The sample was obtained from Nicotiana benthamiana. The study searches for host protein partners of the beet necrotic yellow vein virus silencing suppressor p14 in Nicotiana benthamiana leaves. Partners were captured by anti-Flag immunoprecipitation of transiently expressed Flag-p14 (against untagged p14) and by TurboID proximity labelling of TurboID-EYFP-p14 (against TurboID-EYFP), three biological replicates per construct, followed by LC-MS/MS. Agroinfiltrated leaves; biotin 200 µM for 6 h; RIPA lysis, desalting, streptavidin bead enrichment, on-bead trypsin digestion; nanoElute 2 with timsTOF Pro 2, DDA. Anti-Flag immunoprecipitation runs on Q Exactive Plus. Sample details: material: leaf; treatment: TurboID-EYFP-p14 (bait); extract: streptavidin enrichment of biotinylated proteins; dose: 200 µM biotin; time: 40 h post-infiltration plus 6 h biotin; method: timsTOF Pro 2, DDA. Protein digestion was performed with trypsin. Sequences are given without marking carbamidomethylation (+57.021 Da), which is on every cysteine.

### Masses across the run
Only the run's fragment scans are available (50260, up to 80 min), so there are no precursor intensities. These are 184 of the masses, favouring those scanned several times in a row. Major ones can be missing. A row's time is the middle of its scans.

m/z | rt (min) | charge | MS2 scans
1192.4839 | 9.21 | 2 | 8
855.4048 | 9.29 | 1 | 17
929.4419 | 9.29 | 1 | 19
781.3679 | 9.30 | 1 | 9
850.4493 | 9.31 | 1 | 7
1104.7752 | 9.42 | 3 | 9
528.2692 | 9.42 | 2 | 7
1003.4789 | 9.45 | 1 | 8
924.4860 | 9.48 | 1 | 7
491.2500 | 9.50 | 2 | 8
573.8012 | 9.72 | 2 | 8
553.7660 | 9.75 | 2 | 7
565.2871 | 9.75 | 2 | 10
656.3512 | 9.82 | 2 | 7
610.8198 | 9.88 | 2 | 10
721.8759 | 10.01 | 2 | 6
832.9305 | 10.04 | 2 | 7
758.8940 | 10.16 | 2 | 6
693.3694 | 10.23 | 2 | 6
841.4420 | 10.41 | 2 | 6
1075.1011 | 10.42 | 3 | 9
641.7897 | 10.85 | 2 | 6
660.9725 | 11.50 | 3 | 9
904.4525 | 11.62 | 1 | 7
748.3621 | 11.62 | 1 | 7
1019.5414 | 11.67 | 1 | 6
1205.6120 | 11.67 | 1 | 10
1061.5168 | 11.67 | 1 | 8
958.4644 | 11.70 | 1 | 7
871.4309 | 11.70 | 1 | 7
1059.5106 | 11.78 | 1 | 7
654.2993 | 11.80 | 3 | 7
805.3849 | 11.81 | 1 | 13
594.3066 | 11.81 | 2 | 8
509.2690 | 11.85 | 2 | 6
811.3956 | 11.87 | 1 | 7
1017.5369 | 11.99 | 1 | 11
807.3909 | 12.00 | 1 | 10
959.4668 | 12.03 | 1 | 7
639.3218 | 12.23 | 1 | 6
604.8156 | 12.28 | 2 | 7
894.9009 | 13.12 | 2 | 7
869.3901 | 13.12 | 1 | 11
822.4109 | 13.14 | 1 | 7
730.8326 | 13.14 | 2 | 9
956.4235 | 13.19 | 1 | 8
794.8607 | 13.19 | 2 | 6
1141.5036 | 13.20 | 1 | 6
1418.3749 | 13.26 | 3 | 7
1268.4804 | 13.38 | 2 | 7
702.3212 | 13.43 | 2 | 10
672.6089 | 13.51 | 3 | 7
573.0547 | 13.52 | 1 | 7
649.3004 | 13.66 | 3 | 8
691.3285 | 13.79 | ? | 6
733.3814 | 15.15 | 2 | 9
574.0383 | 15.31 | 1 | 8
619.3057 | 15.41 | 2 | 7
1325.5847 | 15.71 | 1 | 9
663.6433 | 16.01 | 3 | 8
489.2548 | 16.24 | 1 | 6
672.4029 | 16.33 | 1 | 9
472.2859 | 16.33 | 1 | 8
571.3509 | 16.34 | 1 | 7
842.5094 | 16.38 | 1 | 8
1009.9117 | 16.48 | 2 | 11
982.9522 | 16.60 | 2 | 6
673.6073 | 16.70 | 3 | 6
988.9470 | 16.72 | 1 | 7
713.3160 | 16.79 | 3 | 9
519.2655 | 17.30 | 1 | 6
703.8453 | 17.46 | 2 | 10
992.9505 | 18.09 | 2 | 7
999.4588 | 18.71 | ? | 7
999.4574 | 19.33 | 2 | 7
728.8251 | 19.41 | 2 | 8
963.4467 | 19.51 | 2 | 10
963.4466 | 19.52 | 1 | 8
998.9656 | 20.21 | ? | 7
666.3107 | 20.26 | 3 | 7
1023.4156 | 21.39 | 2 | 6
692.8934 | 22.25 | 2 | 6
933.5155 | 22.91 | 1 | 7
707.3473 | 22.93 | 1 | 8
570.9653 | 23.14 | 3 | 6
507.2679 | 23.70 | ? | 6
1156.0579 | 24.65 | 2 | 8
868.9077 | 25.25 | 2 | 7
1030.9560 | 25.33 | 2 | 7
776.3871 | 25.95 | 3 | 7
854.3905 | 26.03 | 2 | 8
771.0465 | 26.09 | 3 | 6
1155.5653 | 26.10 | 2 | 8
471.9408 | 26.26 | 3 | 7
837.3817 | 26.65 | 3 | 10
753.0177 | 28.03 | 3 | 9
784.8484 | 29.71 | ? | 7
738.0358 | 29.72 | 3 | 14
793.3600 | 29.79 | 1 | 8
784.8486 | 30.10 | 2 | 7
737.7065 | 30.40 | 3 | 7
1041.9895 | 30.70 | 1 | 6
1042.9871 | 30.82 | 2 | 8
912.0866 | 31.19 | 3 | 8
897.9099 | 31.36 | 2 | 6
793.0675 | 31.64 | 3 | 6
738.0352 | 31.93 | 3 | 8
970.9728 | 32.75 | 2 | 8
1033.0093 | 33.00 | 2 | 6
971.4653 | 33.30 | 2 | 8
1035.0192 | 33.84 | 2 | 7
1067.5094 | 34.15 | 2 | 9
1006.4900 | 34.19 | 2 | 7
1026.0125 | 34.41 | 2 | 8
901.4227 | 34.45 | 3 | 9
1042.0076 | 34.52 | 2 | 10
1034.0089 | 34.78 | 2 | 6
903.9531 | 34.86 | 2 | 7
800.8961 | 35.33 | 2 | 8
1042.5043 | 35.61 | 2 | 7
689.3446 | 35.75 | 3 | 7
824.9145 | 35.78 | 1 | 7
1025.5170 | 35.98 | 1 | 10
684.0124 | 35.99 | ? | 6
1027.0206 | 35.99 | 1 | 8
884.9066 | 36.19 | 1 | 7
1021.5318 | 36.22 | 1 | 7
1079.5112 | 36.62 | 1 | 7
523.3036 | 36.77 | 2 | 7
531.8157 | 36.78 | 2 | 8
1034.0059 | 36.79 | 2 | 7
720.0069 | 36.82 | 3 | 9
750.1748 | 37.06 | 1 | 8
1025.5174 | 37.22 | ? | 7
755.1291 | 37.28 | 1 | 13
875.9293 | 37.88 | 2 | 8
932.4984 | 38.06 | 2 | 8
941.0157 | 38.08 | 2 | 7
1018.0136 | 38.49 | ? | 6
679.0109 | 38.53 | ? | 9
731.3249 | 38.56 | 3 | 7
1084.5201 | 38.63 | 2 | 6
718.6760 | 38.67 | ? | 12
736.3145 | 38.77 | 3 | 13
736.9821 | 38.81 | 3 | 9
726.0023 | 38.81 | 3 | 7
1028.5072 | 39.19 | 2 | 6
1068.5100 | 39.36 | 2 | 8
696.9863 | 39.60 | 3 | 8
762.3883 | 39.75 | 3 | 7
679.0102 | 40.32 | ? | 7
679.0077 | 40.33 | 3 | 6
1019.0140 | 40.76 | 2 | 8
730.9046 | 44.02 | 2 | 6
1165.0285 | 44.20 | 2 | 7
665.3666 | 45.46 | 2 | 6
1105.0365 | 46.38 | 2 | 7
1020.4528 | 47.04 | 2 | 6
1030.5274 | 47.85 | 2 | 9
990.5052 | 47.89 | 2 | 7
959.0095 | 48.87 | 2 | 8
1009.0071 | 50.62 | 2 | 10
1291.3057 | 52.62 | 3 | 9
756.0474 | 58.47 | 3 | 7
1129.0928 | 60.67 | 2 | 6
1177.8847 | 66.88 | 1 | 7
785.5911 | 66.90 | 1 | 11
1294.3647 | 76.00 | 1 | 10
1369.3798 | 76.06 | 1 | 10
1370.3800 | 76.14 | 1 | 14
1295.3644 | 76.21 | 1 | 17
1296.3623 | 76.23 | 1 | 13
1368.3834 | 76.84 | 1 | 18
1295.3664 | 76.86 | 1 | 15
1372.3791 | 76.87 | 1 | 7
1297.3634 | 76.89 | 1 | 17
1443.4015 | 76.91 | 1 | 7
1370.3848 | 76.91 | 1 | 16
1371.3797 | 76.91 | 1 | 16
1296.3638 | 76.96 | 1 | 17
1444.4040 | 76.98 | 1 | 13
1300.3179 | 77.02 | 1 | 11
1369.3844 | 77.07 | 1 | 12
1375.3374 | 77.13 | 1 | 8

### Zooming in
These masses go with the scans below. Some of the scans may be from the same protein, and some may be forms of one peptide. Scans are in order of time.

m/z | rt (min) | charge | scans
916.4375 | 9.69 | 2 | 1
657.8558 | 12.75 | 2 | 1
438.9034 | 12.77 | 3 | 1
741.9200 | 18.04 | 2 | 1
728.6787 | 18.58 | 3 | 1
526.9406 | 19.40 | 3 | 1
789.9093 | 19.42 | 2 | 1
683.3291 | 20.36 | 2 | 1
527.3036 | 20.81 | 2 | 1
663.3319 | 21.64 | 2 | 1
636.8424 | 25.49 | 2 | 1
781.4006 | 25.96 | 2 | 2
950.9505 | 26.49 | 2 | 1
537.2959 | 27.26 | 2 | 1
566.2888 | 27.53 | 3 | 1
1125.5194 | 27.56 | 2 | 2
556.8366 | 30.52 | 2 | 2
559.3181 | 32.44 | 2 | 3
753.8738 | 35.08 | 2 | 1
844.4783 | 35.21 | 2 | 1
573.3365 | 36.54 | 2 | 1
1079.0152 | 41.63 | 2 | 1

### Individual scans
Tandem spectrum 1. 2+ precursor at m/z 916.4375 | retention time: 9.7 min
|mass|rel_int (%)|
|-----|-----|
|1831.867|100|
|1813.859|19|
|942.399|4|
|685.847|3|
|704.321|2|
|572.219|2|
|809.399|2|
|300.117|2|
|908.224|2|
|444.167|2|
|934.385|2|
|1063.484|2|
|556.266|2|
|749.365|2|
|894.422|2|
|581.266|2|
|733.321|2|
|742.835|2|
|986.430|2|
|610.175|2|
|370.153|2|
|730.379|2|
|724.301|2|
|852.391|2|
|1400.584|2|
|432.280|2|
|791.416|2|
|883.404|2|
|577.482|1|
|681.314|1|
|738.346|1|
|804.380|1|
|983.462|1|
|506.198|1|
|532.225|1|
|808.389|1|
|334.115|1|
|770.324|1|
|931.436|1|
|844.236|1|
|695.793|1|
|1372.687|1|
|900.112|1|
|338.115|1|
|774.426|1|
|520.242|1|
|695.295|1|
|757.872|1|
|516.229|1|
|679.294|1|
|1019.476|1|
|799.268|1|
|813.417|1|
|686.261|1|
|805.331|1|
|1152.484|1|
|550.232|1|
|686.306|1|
Peaks accounted for: 300.117 b3-H2O, 432.280 y4, 444.167 b5-H2O, 685.847 y13(2+), 686.261 b8-H2O, 749.365 y15-NH3(2+), 757.872 y15(2+), 791.416 y7, 805.331 b9, 808.389 y16(2+), 942.399 b10, 1152.484 b12-H2O, 1400.584 b14, 1831.867 precursor
Rank 1: ESTGSGANTHVETETLAK [probable, 90%]
Source protein: Vacuolar protein sorting-associated protein 26A (LOC104234232, A0A1U7X5F1, Nicotiana sylvestris)

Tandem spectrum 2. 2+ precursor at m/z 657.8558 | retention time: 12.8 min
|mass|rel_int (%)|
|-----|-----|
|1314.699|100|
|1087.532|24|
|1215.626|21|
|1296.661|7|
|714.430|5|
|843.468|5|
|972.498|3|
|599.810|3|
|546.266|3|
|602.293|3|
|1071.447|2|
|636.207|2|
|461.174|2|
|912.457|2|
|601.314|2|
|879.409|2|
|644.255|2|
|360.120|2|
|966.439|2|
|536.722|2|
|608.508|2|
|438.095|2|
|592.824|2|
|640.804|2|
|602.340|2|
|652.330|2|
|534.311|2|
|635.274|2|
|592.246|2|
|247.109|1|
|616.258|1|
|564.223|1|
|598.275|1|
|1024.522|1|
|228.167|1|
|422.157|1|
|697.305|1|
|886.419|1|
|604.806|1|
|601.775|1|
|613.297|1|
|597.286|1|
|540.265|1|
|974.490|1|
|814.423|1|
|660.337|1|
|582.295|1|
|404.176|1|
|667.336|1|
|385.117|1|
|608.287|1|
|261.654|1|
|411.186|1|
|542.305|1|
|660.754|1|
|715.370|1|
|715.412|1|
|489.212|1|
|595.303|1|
Peaks accounted for: 228.167 b2, 599.810 y10-NH3(2+), 714.430 y6, 843.468 y7, 972.498 y8, 1087.532 y9, 1215.626 y10, 1314.699 precursor
Rank 1: VKDEELQNLAR [secure, 99%]
Source protein: Uncharacterized protein LOC107806965 (LOC107806965, A0AC58SGD4, Nicotiana tabacum)

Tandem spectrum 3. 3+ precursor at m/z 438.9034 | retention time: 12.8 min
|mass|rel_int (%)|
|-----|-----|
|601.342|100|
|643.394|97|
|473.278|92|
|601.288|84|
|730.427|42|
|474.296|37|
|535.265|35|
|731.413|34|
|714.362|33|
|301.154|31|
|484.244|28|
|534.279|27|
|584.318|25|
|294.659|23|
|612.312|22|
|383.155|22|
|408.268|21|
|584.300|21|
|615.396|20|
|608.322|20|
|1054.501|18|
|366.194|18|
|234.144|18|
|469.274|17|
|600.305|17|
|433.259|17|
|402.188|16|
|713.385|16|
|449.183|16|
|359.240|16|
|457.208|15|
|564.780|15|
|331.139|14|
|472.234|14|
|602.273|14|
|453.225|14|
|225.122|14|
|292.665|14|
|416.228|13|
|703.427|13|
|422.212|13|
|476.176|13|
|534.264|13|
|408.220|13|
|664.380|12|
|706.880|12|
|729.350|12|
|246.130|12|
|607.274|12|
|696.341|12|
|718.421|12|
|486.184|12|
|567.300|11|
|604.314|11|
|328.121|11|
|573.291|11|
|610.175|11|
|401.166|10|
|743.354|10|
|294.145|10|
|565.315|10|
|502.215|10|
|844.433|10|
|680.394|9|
Peaks accounted for: 292.665 y5-NH3(2+), 359.240 y3, 469.274 int LQNL, 472.234 b4, 473.278 y4, 502.215 int KDEE, 535.265 y9-H2O(2+), 573.291 a5, 584.318 y5-NH3, 601.288 b5, 601.342 y5, 608.322 y10(2+), 714.362 b6
Rank 1: VKDEELQNLAR [secure, 99%]
Source protein: Uncharacterized protein LOC107806965 (LOC107806965, A0AC58SGD4, Nicotiana tabacum)

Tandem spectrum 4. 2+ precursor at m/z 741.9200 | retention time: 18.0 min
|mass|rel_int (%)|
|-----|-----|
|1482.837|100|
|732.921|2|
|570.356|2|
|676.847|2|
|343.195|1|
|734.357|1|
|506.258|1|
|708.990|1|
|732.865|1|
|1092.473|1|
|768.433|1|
Peaks accounted for: 732.921 precursor-H2O(2+), 768.433 b7, 1482.837 precursor
Rank 1: AREQAVILEGAAVR [uncertain, 45%]
Source protein: Uncharacterized protein LOC107806965 (LOC107806965, A0AC58SGD4, Nicotiana tabacum), if the peptide is right

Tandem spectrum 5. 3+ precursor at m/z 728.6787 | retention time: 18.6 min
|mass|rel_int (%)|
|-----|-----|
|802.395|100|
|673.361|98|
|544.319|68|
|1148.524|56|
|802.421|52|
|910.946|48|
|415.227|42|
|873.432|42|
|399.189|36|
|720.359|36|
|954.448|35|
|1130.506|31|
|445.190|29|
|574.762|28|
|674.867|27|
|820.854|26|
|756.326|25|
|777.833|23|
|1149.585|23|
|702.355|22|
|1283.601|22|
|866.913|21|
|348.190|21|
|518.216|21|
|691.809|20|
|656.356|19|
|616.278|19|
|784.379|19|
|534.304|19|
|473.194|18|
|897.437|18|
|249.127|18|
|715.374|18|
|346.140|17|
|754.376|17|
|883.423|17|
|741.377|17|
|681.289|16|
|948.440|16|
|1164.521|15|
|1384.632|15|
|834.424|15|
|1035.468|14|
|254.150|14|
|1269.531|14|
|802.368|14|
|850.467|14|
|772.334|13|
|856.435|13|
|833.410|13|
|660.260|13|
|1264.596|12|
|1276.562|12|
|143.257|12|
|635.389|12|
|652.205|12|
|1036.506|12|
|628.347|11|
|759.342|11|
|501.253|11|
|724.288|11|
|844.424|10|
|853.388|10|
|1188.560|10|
Peaks accounted for: 249.127 a2, 346.140 b3-H2O, 348.190 int LYA, 473.194 int DNKD, 518.216 b9(2+), 544.319 y5, 574.762 b10(2+), 660.260 b6-H2O, 673.361 y6, 691.809 b12(2+), 756.326 b13(2+), 802.395 y7, 820.854 b14(2+), 866.913 y15-NH3(2+), 873.432 y8, 910.946 y16(2+), 954.448 y17(2+), 1036.506 y9, 1130.506 b10-H2O, 1148.524 b10, 1149.585 y10, 1264.596 y11
Rank 1: EFSAQDNKDLYAEEVAAQR [secure, 99%]
Source protein: XPO1a (A0A7M4C1M9, Nicotiana benthamiana)

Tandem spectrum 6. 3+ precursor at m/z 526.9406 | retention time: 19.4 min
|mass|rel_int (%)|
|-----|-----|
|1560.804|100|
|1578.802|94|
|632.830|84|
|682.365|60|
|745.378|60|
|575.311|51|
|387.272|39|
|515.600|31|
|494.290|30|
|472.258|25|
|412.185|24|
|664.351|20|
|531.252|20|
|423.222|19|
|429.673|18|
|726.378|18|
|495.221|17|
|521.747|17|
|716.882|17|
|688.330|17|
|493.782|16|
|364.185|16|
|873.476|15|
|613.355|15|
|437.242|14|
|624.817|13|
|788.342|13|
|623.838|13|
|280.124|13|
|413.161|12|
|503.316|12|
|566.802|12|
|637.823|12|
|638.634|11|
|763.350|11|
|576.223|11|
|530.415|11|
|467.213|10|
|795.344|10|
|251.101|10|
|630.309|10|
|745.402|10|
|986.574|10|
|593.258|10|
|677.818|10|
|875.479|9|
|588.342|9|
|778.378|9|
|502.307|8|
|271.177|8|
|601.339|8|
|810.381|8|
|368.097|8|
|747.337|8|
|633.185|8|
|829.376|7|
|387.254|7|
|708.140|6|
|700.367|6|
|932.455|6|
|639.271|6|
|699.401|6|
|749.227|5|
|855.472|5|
Peaks accounted for: 271.177 y2-NH3, 364.185 y6-H2O(2+), 387.272 y3, 412.185 b4-H2O, 413.161 b4-NH3, 437.242 y7(2+), 493.782 y8(2+), 502.307 y4, 566.802 y9-NH3(2+), 575.311 y9(2+), 576.223 b5-NH3, 593.258 b5, 632.830 y10(2+), 682.365 y11(2+), 688.330 b6-H2O, 716.882 y12-H2O(2+), 745.378 y6, 855.472 y7-H2O, 873.476 y7, 986.574 y8, 1578.802 precursor
Rank 1: QSVDYLKDQDVIR [secure, 99%]
Source protein: XPO1a (A0A7M4C1M9, Nicotiana benthamiana)

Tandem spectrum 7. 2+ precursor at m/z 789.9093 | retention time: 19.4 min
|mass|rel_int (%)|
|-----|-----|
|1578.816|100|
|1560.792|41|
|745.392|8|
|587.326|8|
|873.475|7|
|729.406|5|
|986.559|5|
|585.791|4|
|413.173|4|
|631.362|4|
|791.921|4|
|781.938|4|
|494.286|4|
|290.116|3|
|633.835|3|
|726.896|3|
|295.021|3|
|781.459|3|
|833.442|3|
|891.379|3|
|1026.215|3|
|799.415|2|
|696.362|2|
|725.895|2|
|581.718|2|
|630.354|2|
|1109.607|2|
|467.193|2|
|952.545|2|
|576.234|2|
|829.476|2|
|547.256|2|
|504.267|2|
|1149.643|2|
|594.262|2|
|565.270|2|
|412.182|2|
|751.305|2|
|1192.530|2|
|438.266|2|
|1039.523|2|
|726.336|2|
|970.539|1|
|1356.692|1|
The same neutral mass as scan 6, in a different charge state and at about the same time. The peaks in common include that scan's y6, y7 and y8.
Peaks accounted for: 412.182 b4-H2O, 413.173 b4-NH3, 576.234 b5-NH3, 630.354 y5, 745.392 y6, 873.475 y7, 986.559 y8, 1149.643 y9, 1192.530 b10, 1578.816 precursor
Rank 1: QSVDYLKDQDVIR [probable, 90%]
Source protein: XPO1a (A0A7M4C1M9, Nicotiana benthamiana)

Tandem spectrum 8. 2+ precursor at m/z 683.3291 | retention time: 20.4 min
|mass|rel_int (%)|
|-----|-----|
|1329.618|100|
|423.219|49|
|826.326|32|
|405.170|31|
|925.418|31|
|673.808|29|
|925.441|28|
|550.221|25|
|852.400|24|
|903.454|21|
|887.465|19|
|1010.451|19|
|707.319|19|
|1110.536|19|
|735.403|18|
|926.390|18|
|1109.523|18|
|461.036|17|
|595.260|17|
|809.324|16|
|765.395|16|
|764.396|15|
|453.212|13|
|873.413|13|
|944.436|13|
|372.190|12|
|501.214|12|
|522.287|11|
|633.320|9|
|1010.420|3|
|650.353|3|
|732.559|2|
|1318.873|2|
Peaks accounted for: 423.219 y3, 453.212 b4-H2O, 522.287 y4, 633.320 y5-NH3, 650.353 y5, 764.396 y6, 925.418 b8-H2O, 926.390 b8-NH3, 1010.451 y8, 1109.523 y9, 1110.536 y9 13C
Rank 1: QQVDMNQVFEK [secure, 99%]
Source protein: Uncharacterized protein LOC107806965 (LOC107806965, A0AC58SGD4, Nicotiana tabacum)

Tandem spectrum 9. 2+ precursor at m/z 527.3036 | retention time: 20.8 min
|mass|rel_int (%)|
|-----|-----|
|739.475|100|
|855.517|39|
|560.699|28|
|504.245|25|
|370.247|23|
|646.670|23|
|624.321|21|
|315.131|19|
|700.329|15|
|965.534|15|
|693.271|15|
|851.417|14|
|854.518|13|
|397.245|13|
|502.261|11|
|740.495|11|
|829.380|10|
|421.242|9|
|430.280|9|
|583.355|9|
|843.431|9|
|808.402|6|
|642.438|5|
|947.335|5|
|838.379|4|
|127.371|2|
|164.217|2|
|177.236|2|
Peaks accounted for: 315.131 b3, 370.247 y7(2+), 430.280 y4, 642.438 y6, 739.475 y7, 854.518 y8, 965.534 y9-NH3
Rank 1: AQDPLVVGVR [probable, 90%]
Source protein: Protoporphyrinogen oxidase, chloroplastic (PPXI, O24163, Nicotiana tabacum)

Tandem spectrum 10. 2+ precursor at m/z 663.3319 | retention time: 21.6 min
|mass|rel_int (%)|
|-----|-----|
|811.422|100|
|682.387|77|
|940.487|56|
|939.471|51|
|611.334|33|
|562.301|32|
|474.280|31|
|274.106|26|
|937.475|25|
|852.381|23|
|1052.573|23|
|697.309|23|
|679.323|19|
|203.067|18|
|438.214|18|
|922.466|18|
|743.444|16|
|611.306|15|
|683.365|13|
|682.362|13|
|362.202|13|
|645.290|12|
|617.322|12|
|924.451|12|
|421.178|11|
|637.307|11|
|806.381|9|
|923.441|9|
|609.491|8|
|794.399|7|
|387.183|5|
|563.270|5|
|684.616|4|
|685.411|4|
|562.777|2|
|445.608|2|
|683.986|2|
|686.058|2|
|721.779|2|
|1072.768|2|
Peaks accounted for: 203.067 b2, 274.106 b3, 387.183 b4, 474.280 y3, 562.301 y9(2+), 611.334 y4, 682.387 y5, 697.309 b7-H2O, 794.399 y6-NH3, 811.422 y6, 852.381 b8, 922.466 y7-NH3, 939.471 y7, 1052.573 y8
Rank 1: DSAIQEAHLWR [secure, 99%]
Source protein: Uncharacterized protein LOC107806965 (LOC107806965, A0AC58SGD4, Nicotiana tabacum)

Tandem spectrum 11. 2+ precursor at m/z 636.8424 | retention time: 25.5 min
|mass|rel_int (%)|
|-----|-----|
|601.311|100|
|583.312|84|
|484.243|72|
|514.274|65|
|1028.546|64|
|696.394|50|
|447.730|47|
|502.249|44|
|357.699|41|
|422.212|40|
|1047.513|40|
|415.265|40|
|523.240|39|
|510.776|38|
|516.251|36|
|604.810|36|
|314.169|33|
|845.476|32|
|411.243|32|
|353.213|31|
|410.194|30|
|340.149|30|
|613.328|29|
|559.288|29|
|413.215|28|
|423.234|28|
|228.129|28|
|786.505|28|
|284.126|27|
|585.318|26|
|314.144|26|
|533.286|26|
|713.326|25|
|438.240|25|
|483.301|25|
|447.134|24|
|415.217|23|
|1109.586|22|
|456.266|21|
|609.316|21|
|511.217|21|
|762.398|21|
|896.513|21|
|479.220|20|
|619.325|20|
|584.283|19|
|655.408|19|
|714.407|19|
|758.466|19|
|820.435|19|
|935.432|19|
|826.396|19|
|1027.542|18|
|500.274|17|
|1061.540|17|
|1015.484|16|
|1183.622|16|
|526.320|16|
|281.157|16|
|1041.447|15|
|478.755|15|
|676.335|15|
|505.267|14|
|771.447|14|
Peaks accounted for: 314.144 int NQA, 314.169 b3, 413.215 int NQAV, 415.217 b4, 484.243 b5-H2O, 502.249 b5, 559.288 y6, 583.312 b6-H2O, 601.311 b6, 696.394 b7-H2O, 714.407 b7, 771.447 y8, 1027.542 b10, 1109.586 b11-NH3, 1183.622 b12
Rank 1: LAETSVINQAVGA [secure, 99%]
Source protein: Vacuolar protein sorting-associated protein 26A (LOC104234232, A0A1U7X5F1, Nicotiana sylvestris)

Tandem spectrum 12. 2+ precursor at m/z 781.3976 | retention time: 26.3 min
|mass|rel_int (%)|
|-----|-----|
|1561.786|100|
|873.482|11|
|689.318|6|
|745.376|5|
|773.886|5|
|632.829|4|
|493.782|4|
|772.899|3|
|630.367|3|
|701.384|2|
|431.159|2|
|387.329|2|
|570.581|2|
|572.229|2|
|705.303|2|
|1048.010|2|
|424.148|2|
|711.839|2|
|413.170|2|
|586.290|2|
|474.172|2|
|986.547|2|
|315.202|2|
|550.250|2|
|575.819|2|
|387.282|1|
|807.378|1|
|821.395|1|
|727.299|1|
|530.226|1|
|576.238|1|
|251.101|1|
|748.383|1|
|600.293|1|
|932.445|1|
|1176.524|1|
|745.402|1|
Relative to scan 6, the neutral mass is about 17.02 Da lighter. Recurring here: that scan's y6, y7, y8(2+) and y10(2+). Shifted by that mass: scan 6's b5 to 576.238.
Peaks accounted for: 413.170 b4, 493.782 y8(2+), 576.238 b5, 630.367 y5, 632.829 y10(2+), 689.318 b6, 745.376 y6, 873.482 y7, 932.445 b8, 986.547 y8, 1561.786 precursor
Rank 1: (pyro)-QSVDYLKDQDVIR [secure, 99%]
Source protein: XPO1a (A0A7M4C1M9, Nicotiana benthamiana)

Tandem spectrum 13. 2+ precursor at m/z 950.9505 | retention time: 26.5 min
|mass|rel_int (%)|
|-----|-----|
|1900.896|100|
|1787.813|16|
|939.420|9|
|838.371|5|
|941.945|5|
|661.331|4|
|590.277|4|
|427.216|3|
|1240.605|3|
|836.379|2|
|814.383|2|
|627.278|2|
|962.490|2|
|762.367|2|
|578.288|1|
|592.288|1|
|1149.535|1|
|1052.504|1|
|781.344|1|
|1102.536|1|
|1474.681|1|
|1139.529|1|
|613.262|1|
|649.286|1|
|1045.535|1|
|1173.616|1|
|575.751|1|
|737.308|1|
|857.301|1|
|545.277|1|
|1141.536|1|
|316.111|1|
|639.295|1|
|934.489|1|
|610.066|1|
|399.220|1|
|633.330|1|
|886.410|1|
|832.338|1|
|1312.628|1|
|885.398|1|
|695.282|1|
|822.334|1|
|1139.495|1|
Peaks accounted for: 427.216 b4, 590.277 b5, 633.330 a6, 649.286 int PSEYAT, 661.331 b6, 762.367 b7, 781.344 y7, 838.371 y8, 885.398 y17-H2O(2+), 934.489 a9, 939.420 y9, 941.945 precursor-H2O(2+), 962.490 b9, 1045.535 b10-H2O, 1052.504 y10, 1102.536 b11-H2O, 1139.529 y11, 1240.605 y12, 1474.681 y14, 1787.813 y17, 1900.896 precursor
Rank 1: IPSEYATSLTGGSFDEAR [secure, 99%]
Source protein: Exocyst complex component SEC3A (LOC104241423, A0A1U7XRF8, Nicotiana sylvestris)

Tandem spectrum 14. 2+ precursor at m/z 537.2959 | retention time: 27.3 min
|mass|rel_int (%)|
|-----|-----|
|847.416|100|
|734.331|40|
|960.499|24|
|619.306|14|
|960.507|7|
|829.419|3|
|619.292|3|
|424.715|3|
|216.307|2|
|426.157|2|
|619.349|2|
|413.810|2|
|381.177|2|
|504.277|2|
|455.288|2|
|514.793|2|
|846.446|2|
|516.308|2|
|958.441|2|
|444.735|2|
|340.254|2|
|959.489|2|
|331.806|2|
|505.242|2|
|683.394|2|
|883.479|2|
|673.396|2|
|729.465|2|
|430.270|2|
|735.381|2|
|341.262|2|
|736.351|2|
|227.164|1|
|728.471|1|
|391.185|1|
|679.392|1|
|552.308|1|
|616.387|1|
Peaks accounted for: 340.254 b3, 455.288 b4, 504.277 y4, 552.308 b5-H2O, 619.306 y5, 683.394 b6, 734.331 y6, 847.416 y7, 960.499 y8
Rank 1: ILLDDLESR [secure, 99%]
Source protein: Exocyst complex component SEC3A (LOC104241423, A0A1U7XRF8, Nicotiana sylvestris)

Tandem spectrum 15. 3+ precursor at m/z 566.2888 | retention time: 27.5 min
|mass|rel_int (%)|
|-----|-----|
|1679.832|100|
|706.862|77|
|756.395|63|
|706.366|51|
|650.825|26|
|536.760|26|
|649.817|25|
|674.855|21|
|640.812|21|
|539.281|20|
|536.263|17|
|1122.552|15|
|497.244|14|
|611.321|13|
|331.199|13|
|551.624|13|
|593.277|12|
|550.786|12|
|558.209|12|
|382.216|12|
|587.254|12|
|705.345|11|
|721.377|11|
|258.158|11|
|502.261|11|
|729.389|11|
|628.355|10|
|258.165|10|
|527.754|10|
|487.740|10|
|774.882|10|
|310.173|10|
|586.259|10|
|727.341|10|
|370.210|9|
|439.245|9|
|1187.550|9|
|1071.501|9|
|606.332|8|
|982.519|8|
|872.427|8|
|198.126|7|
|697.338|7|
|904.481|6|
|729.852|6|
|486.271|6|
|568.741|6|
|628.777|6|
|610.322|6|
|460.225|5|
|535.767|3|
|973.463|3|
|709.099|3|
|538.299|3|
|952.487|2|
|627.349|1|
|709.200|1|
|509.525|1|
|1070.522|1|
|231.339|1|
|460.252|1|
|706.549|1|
Peaks accounted for: 258.158 a2, 310.173 y2, 535.767 y9(2+), 586.259 y4, 593.277 y10(2+), 627.349 b5, 640.812 y11-H2O(2+), 649.817 y11(2+), 706.366 y12(2+), 706.862 y12(2+) 13C, 872.427 y7, 973.463 y8, 1070.522 y9
Rank 1: WVILDPTTGKM(ox)EYK [secure, 99%]
Source protein: Uncharacterized protein LOC107806965 (LOC107806965, A0AC58SGD4, Nicotiana tabacum)

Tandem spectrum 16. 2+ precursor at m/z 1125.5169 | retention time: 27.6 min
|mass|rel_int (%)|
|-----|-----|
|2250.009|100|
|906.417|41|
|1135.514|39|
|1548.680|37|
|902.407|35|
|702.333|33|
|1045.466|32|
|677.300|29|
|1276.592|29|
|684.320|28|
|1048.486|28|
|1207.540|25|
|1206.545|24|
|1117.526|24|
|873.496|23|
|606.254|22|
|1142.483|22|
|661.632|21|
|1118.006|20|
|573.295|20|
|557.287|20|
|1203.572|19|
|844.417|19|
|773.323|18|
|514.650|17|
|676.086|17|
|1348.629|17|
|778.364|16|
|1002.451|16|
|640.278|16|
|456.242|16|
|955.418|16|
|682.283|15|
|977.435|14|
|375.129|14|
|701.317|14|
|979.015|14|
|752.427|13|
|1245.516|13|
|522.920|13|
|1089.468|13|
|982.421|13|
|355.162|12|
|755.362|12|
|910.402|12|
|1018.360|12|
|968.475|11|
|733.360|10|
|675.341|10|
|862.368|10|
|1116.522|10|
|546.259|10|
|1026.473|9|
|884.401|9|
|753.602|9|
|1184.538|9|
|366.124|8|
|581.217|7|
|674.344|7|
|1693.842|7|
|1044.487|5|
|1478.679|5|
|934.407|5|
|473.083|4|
Peaks accounted for: 546.259 y4, 677.300 y5, 684.320 b7-H2O, 702.333 b7, 755.362 b8-H2O, 778.364 y6, 884.401 b9-H2O, 902.407 b9, 906.417 y7, 910.402 y18(2+), 955.418 b10-H2O, 977.435 y8, 1026.473 b11-H2O, 1044.487 b11, 1048.486 y9, 1116.522 precursor-H2O(2+), 1117.526 y10-H2O, 1135.514 y10, 1184.538 b13-H2O, 1206.545 y11, 1207.540 y11 13C, 1348.629 y13, 1548.680 y15
Rank 1: LSETAEAAEAAASAAQTMNEQR [secure, 99%]
Source protein: Uncharacterized protein LOC107806965 (LOC107806965, A0AC58SGD4, Nicotiana tabacum)

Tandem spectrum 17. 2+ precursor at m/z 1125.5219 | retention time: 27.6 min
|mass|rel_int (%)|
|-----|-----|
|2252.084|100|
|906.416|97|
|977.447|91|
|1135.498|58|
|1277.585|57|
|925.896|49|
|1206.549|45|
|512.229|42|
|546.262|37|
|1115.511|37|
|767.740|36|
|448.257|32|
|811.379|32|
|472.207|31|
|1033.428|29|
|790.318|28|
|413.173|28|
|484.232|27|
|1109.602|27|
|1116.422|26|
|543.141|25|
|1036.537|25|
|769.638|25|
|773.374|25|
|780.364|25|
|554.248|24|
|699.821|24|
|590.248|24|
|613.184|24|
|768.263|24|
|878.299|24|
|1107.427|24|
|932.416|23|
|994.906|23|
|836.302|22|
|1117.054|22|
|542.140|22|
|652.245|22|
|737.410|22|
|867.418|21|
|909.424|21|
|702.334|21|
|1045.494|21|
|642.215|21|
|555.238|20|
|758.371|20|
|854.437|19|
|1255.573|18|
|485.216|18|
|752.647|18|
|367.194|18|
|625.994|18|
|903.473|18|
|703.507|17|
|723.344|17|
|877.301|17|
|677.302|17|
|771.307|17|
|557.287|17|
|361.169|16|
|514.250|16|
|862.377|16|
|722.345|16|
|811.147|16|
Same precursor as scan 16 and at about the same time. Shared peaks include scan 16's b7, y4, y5, y7, y8, y10 and y11.
Peaks accounted for: 484.232 b5-H2O, 546.262 y4, 677.302 y5, 702.334 b7, 773.374 b8, 906.416 y7, 977.447 y8, 1115.511 b12, 1135.498 y10, 1206.549 y11, 1255.573 b14-H2O, 1277.585 y12
Rank 1: LSETAEAAEAAASAAQTMNEQR [probable, 90%]
Source protein: Uncharacterized protein LOC107806965 (LOC107806965, A0AC58SGD4, Nicotiana tabacum)

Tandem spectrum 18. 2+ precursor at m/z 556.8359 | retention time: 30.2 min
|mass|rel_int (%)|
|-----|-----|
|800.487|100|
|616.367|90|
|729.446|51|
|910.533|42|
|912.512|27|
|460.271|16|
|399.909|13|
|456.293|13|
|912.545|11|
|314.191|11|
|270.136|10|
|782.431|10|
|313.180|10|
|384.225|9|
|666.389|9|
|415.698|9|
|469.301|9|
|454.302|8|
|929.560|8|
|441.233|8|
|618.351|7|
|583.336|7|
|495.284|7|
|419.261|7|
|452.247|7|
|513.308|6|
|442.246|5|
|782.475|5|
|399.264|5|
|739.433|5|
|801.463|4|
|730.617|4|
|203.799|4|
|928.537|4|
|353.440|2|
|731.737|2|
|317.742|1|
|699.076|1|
Peaks accounted for: 384.225 b4, 460.271 y4, 616.367 y6, 729.446 y7, 782.475 y8-H2O, 800.487 y8, 910.533 y9-H2O, 928.537 y9
Rank 1: ALQALGVLEAK [secure, 99%]
Source protein: Pentatricopeptide repeat-containing protein At3g53700, chloroplastic (LOC104227379, A0A1U7WD60, Nicotiana sylvestris)

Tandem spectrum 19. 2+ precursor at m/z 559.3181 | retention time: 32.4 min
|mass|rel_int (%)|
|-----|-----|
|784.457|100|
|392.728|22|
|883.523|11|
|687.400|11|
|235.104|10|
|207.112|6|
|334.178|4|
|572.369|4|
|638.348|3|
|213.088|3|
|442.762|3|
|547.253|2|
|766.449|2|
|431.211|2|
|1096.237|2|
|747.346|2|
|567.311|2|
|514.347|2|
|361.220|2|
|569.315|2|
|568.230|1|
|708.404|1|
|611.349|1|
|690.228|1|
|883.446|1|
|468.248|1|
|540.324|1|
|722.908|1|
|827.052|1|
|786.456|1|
Peaks accounted for: 207.112 a2, 213.088 int PD, 235.104 b2, 334.178 b3, 392.728 y8(2+), 567.311 int PDLVAA, 572.369 y6, 687.400 y7, 766.449 y8-H2O, 784.457 y8, 883.523 y9
Rank 1: SFVPDLVAAAK [probable, 90%]
Source protein: XPO1a (A0A7M4C1M9, Nicotiana benthamiana)

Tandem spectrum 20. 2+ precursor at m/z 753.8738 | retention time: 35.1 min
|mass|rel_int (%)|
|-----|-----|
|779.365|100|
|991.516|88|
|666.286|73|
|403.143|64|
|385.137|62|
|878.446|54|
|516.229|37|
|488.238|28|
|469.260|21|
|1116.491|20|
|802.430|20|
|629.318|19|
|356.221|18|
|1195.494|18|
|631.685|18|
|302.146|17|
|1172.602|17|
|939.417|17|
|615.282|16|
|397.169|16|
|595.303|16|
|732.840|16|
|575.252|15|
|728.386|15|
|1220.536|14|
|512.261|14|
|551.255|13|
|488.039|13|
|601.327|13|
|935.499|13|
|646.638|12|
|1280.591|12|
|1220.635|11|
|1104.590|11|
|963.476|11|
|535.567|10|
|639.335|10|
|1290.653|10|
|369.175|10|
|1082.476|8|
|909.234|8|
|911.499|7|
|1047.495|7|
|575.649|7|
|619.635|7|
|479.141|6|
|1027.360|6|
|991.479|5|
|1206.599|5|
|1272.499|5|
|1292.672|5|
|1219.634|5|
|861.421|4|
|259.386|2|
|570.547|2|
Peaks accounted for: 385.137 b4-H2O, 403.143 b4, 516.229 b5, 551.255 y4, 629.318 b6, 666.286 y5, 728.386 b7, 779.365 y6, 861.421 y7-NH3, 878.446 y7, 991.516 y8, 1104.590 y9, 1219.634 y10, 1290.653 y11
Rank 1: ESADIIVLDDNFR [secure, 99%]
Source protein: Calcium-transporting ATPase (LOC104246771, A0A1U7YCU2, Nicotiana sylvestris)

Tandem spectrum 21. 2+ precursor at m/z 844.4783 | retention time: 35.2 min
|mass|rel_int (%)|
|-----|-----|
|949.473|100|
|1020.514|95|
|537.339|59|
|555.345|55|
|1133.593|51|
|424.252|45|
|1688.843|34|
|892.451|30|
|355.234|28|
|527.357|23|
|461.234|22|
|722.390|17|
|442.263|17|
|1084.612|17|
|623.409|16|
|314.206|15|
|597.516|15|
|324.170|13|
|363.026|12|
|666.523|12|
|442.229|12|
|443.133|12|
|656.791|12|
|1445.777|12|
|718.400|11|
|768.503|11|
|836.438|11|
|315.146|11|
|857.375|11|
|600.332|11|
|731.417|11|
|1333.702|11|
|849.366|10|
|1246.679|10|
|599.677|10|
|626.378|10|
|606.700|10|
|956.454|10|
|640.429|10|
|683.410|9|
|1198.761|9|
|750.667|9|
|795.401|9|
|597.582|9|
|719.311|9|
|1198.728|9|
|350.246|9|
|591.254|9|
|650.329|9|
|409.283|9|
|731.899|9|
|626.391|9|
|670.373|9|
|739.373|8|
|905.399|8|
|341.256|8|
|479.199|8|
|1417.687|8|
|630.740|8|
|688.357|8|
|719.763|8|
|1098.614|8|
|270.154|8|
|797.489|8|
Peaks accounted for: 314.206 int SLI, 355.234 b3, 424.252 b4-H2O, 442.263 b4, 461.234 y4, 527.357 a5, 537.339 b5-H2O, 555.345 b5, 688.357 y6, 722.390 y14-H2O(2+), 892.451 y8, 949.473 y9, 1020.514 y10, 1133.593 y11, 1246.679 y12, 1333.702 y13
Rank 1: IIQSLIAGGFVQDAQK [secure, 99%]
Source protein: Pentatricopeptide repeat-containing protein At3g53700, chloroplastic (LOC104227379, A0A1U7WD60, Nicotiana sylvestris)

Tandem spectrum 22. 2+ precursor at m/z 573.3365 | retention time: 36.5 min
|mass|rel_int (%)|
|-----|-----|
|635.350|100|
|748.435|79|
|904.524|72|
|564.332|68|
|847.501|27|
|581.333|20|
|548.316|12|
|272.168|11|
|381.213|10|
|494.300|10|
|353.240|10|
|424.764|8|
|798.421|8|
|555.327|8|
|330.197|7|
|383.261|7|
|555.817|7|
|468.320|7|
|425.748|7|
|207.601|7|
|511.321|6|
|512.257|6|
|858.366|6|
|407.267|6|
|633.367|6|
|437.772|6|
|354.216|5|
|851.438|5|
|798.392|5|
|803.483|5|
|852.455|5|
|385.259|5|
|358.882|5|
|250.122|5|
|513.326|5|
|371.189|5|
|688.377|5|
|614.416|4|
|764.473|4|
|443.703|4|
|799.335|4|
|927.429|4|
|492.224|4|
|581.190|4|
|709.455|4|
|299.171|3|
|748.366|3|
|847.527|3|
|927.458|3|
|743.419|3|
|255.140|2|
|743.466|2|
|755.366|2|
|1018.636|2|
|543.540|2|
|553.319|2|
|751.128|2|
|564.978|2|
Peaks accounted for: 272.168 y2, 299.171 b3, 381.213 b4-NH3, 385.259 y3, 494.300 b5-NH3, 511.321 b5, 548.316 y4, 564.332 precursor-H2O(2+), 581.333 b6-NH3, 635.350 y5, 748.435 y6, 847.501 y7, 904.524 y8
Rank 1: QLGVLSYIPR [secure, 99%]
Source protein: Exocyst complex component SEC3A (LOC104241423, A0A1U7XRF8, Nicotiana sylvestris)

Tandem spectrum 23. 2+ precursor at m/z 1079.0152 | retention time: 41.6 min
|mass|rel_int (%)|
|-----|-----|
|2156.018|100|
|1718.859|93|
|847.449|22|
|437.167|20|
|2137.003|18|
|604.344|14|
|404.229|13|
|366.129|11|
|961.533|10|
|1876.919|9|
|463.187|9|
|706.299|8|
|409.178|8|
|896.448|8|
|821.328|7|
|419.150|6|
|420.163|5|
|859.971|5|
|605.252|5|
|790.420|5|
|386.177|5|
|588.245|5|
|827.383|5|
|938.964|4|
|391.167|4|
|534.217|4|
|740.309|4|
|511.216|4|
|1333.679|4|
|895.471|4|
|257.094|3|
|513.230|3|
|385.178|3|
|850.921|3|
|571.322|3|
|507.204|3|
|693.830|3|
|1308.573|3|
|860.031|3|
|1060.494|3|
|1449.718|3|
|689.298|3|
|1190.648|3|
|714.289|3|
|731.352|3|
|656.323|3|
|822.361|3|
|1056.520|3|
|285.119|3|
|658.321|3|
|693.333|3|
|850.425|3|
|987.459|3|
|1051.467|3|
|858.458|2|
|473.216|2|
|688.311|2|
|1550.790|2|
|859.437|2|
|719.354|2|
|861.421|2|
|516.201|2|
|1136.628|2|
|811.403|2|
Peaks accounted for: none made
Rank 1: no confident match
Seems to contain ions of: YDSAPATDGSGTALGWTVAWK, 2+, precursor 1077.51. Ions: 366.129 b3, 404.229 y3, 437.167 b4, 534.217 b5, 604.344 y5, 605.252 b6, 706.299 b7, 790.420 y6, 821.328 b8, 847.449 y7

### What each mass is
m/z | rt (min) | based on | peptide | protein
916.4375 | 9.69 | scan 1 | ESTGSGANTHVETETLAK | Vacuolar protein sorting-associated protein 26A (A0A1U7X5F1)
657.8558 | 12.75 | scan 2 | VKDEELQNLAR | Uncharacterized protein LOC107806965 (A0AC58SGD4)
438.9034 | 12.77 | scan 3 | VKDEELQNLAR | Uncharacterized protein LOC107806965 (A0AC58SGD4)
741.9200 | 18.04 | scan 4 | AREQAVILEGAAVR (only a guess) | Uncharacterized protein LOC107806965 (A0AC58SGD4), if the peptide is right
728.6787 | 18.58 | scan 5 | EFSAQDNKDLYAEEVAAQR | XPO1a (A0A7M4C1M9)
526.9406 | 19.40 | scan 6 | QSVDYLKDQDVIR | XPO1a (A0A7M4C1M9)
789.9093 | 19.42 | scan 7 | QSVDYLKDQDVIR | XPO1a (A0A7M4C1M9)
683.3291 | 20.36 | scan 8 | QQVDMNQVFEK | Uncharacterized protein LOC107806965 (A0AC58SGD4)
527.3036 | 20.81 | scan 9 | AQDPLVVGVR | PPXI
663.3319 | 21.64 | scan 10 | DSAIQEAHLWR | Uncharacterized protein LOC107806965 (A0AC58SGD4)
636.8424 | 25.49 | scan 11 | LAETSVINQAVGA | Vacuolar protein sorting-associated protein 26A (A0A1U7X5F1)
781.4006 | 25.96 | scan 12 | (pyro)-QSVDYLKDQDVIR | XPO1a (A0A7M4C1M9)
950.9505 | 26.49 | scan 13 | IPSEYATSLTGGSFDEAR | Exocyst complex component SEC3A (A0A1U7XRF8)
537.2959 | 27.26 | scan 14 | ILLDDLESR | Exocyst complex component SEC3A (A0A1U7XRF8)
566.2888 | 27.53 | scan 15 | WVILDPTTGKM(ox)EYK | Uncharacterized protein LOC107806965 (A0AC58SGD4)
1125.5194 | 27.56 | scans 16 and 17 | LSETAEAAEAAASAAQTMNEQR | Uncharacterized protein LOC107806965 (A0AC58SGD4)
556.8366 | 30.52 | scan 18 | ALQALGVLEAK | Pentatricopeptide repeat-containing protein At3g53700, chloroplastic (A0A1U7WD60)
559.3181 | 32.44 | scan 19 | SFVPDLVAAAK | XPO1a (A0A7M4C1M9)
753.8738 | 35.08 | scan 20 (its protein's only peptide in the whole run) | ESADIIVLDDNFR | Calcium-transporting ATPase (A0A1U7YCU2) (rests on one peptide)
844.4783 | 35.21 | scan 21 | IIQSLIAGGFVQDAQK | Pentatricopeptide repeat-containing protein At3g53700, chloroplastic (A0A1U7WD60)
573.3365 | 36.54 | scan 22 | QLGVLSYIPR | Exocyst complex component SEC3A (A0A1U7XRF8)
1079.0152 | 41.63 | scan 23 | unknown | -

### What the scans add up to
- Scans 1 and 11: 2 peptides of Vacuolar protein sorting-associated protein 26A (LOC104234232, A0A1U7X5F1, Nicotiana sylvestris). These scans cover residues 215-232 and 297-309 of its 309 residues.
- Scans 2, 3, 8, 10, 15, 16 and 17: 5 peptides of Uncharacterized protein LOC107806965 (LOC107806965, A0AC58SGD4, Nicotiana tabacum). These scans cover residues 51-64, 211-221, 237-258, 305-315 and 381-391 of its 496 residues. Scan 4 may belong here too.
- Scans 5, 6, 7, 12 and 19: 3 peptides of XPO1a (A0A7M4C1M9, Nicotiana benthamiana). These scans cover residues 139-149, 679-691 and 1033-1051 of its 1077 residues.
- Scans 13, 14 and 22: 3 peptides of Exocyst complex component SEC3A (LOC104241423, A0A1U7XRF8, Nicotiana sylvestris). These scans cover residues 322-339, 639-647 and 672-681 of its 888 residues.
- Scans 18 and 21: 2 peptides of Pentatricopeptide repeat-containing protein At3g53700, chloroplastic (LOC104227379, A0A1U7WD60, Nicotiana sylvestris). These scans cover residues 649-659 and 671-686 of its 720 residues.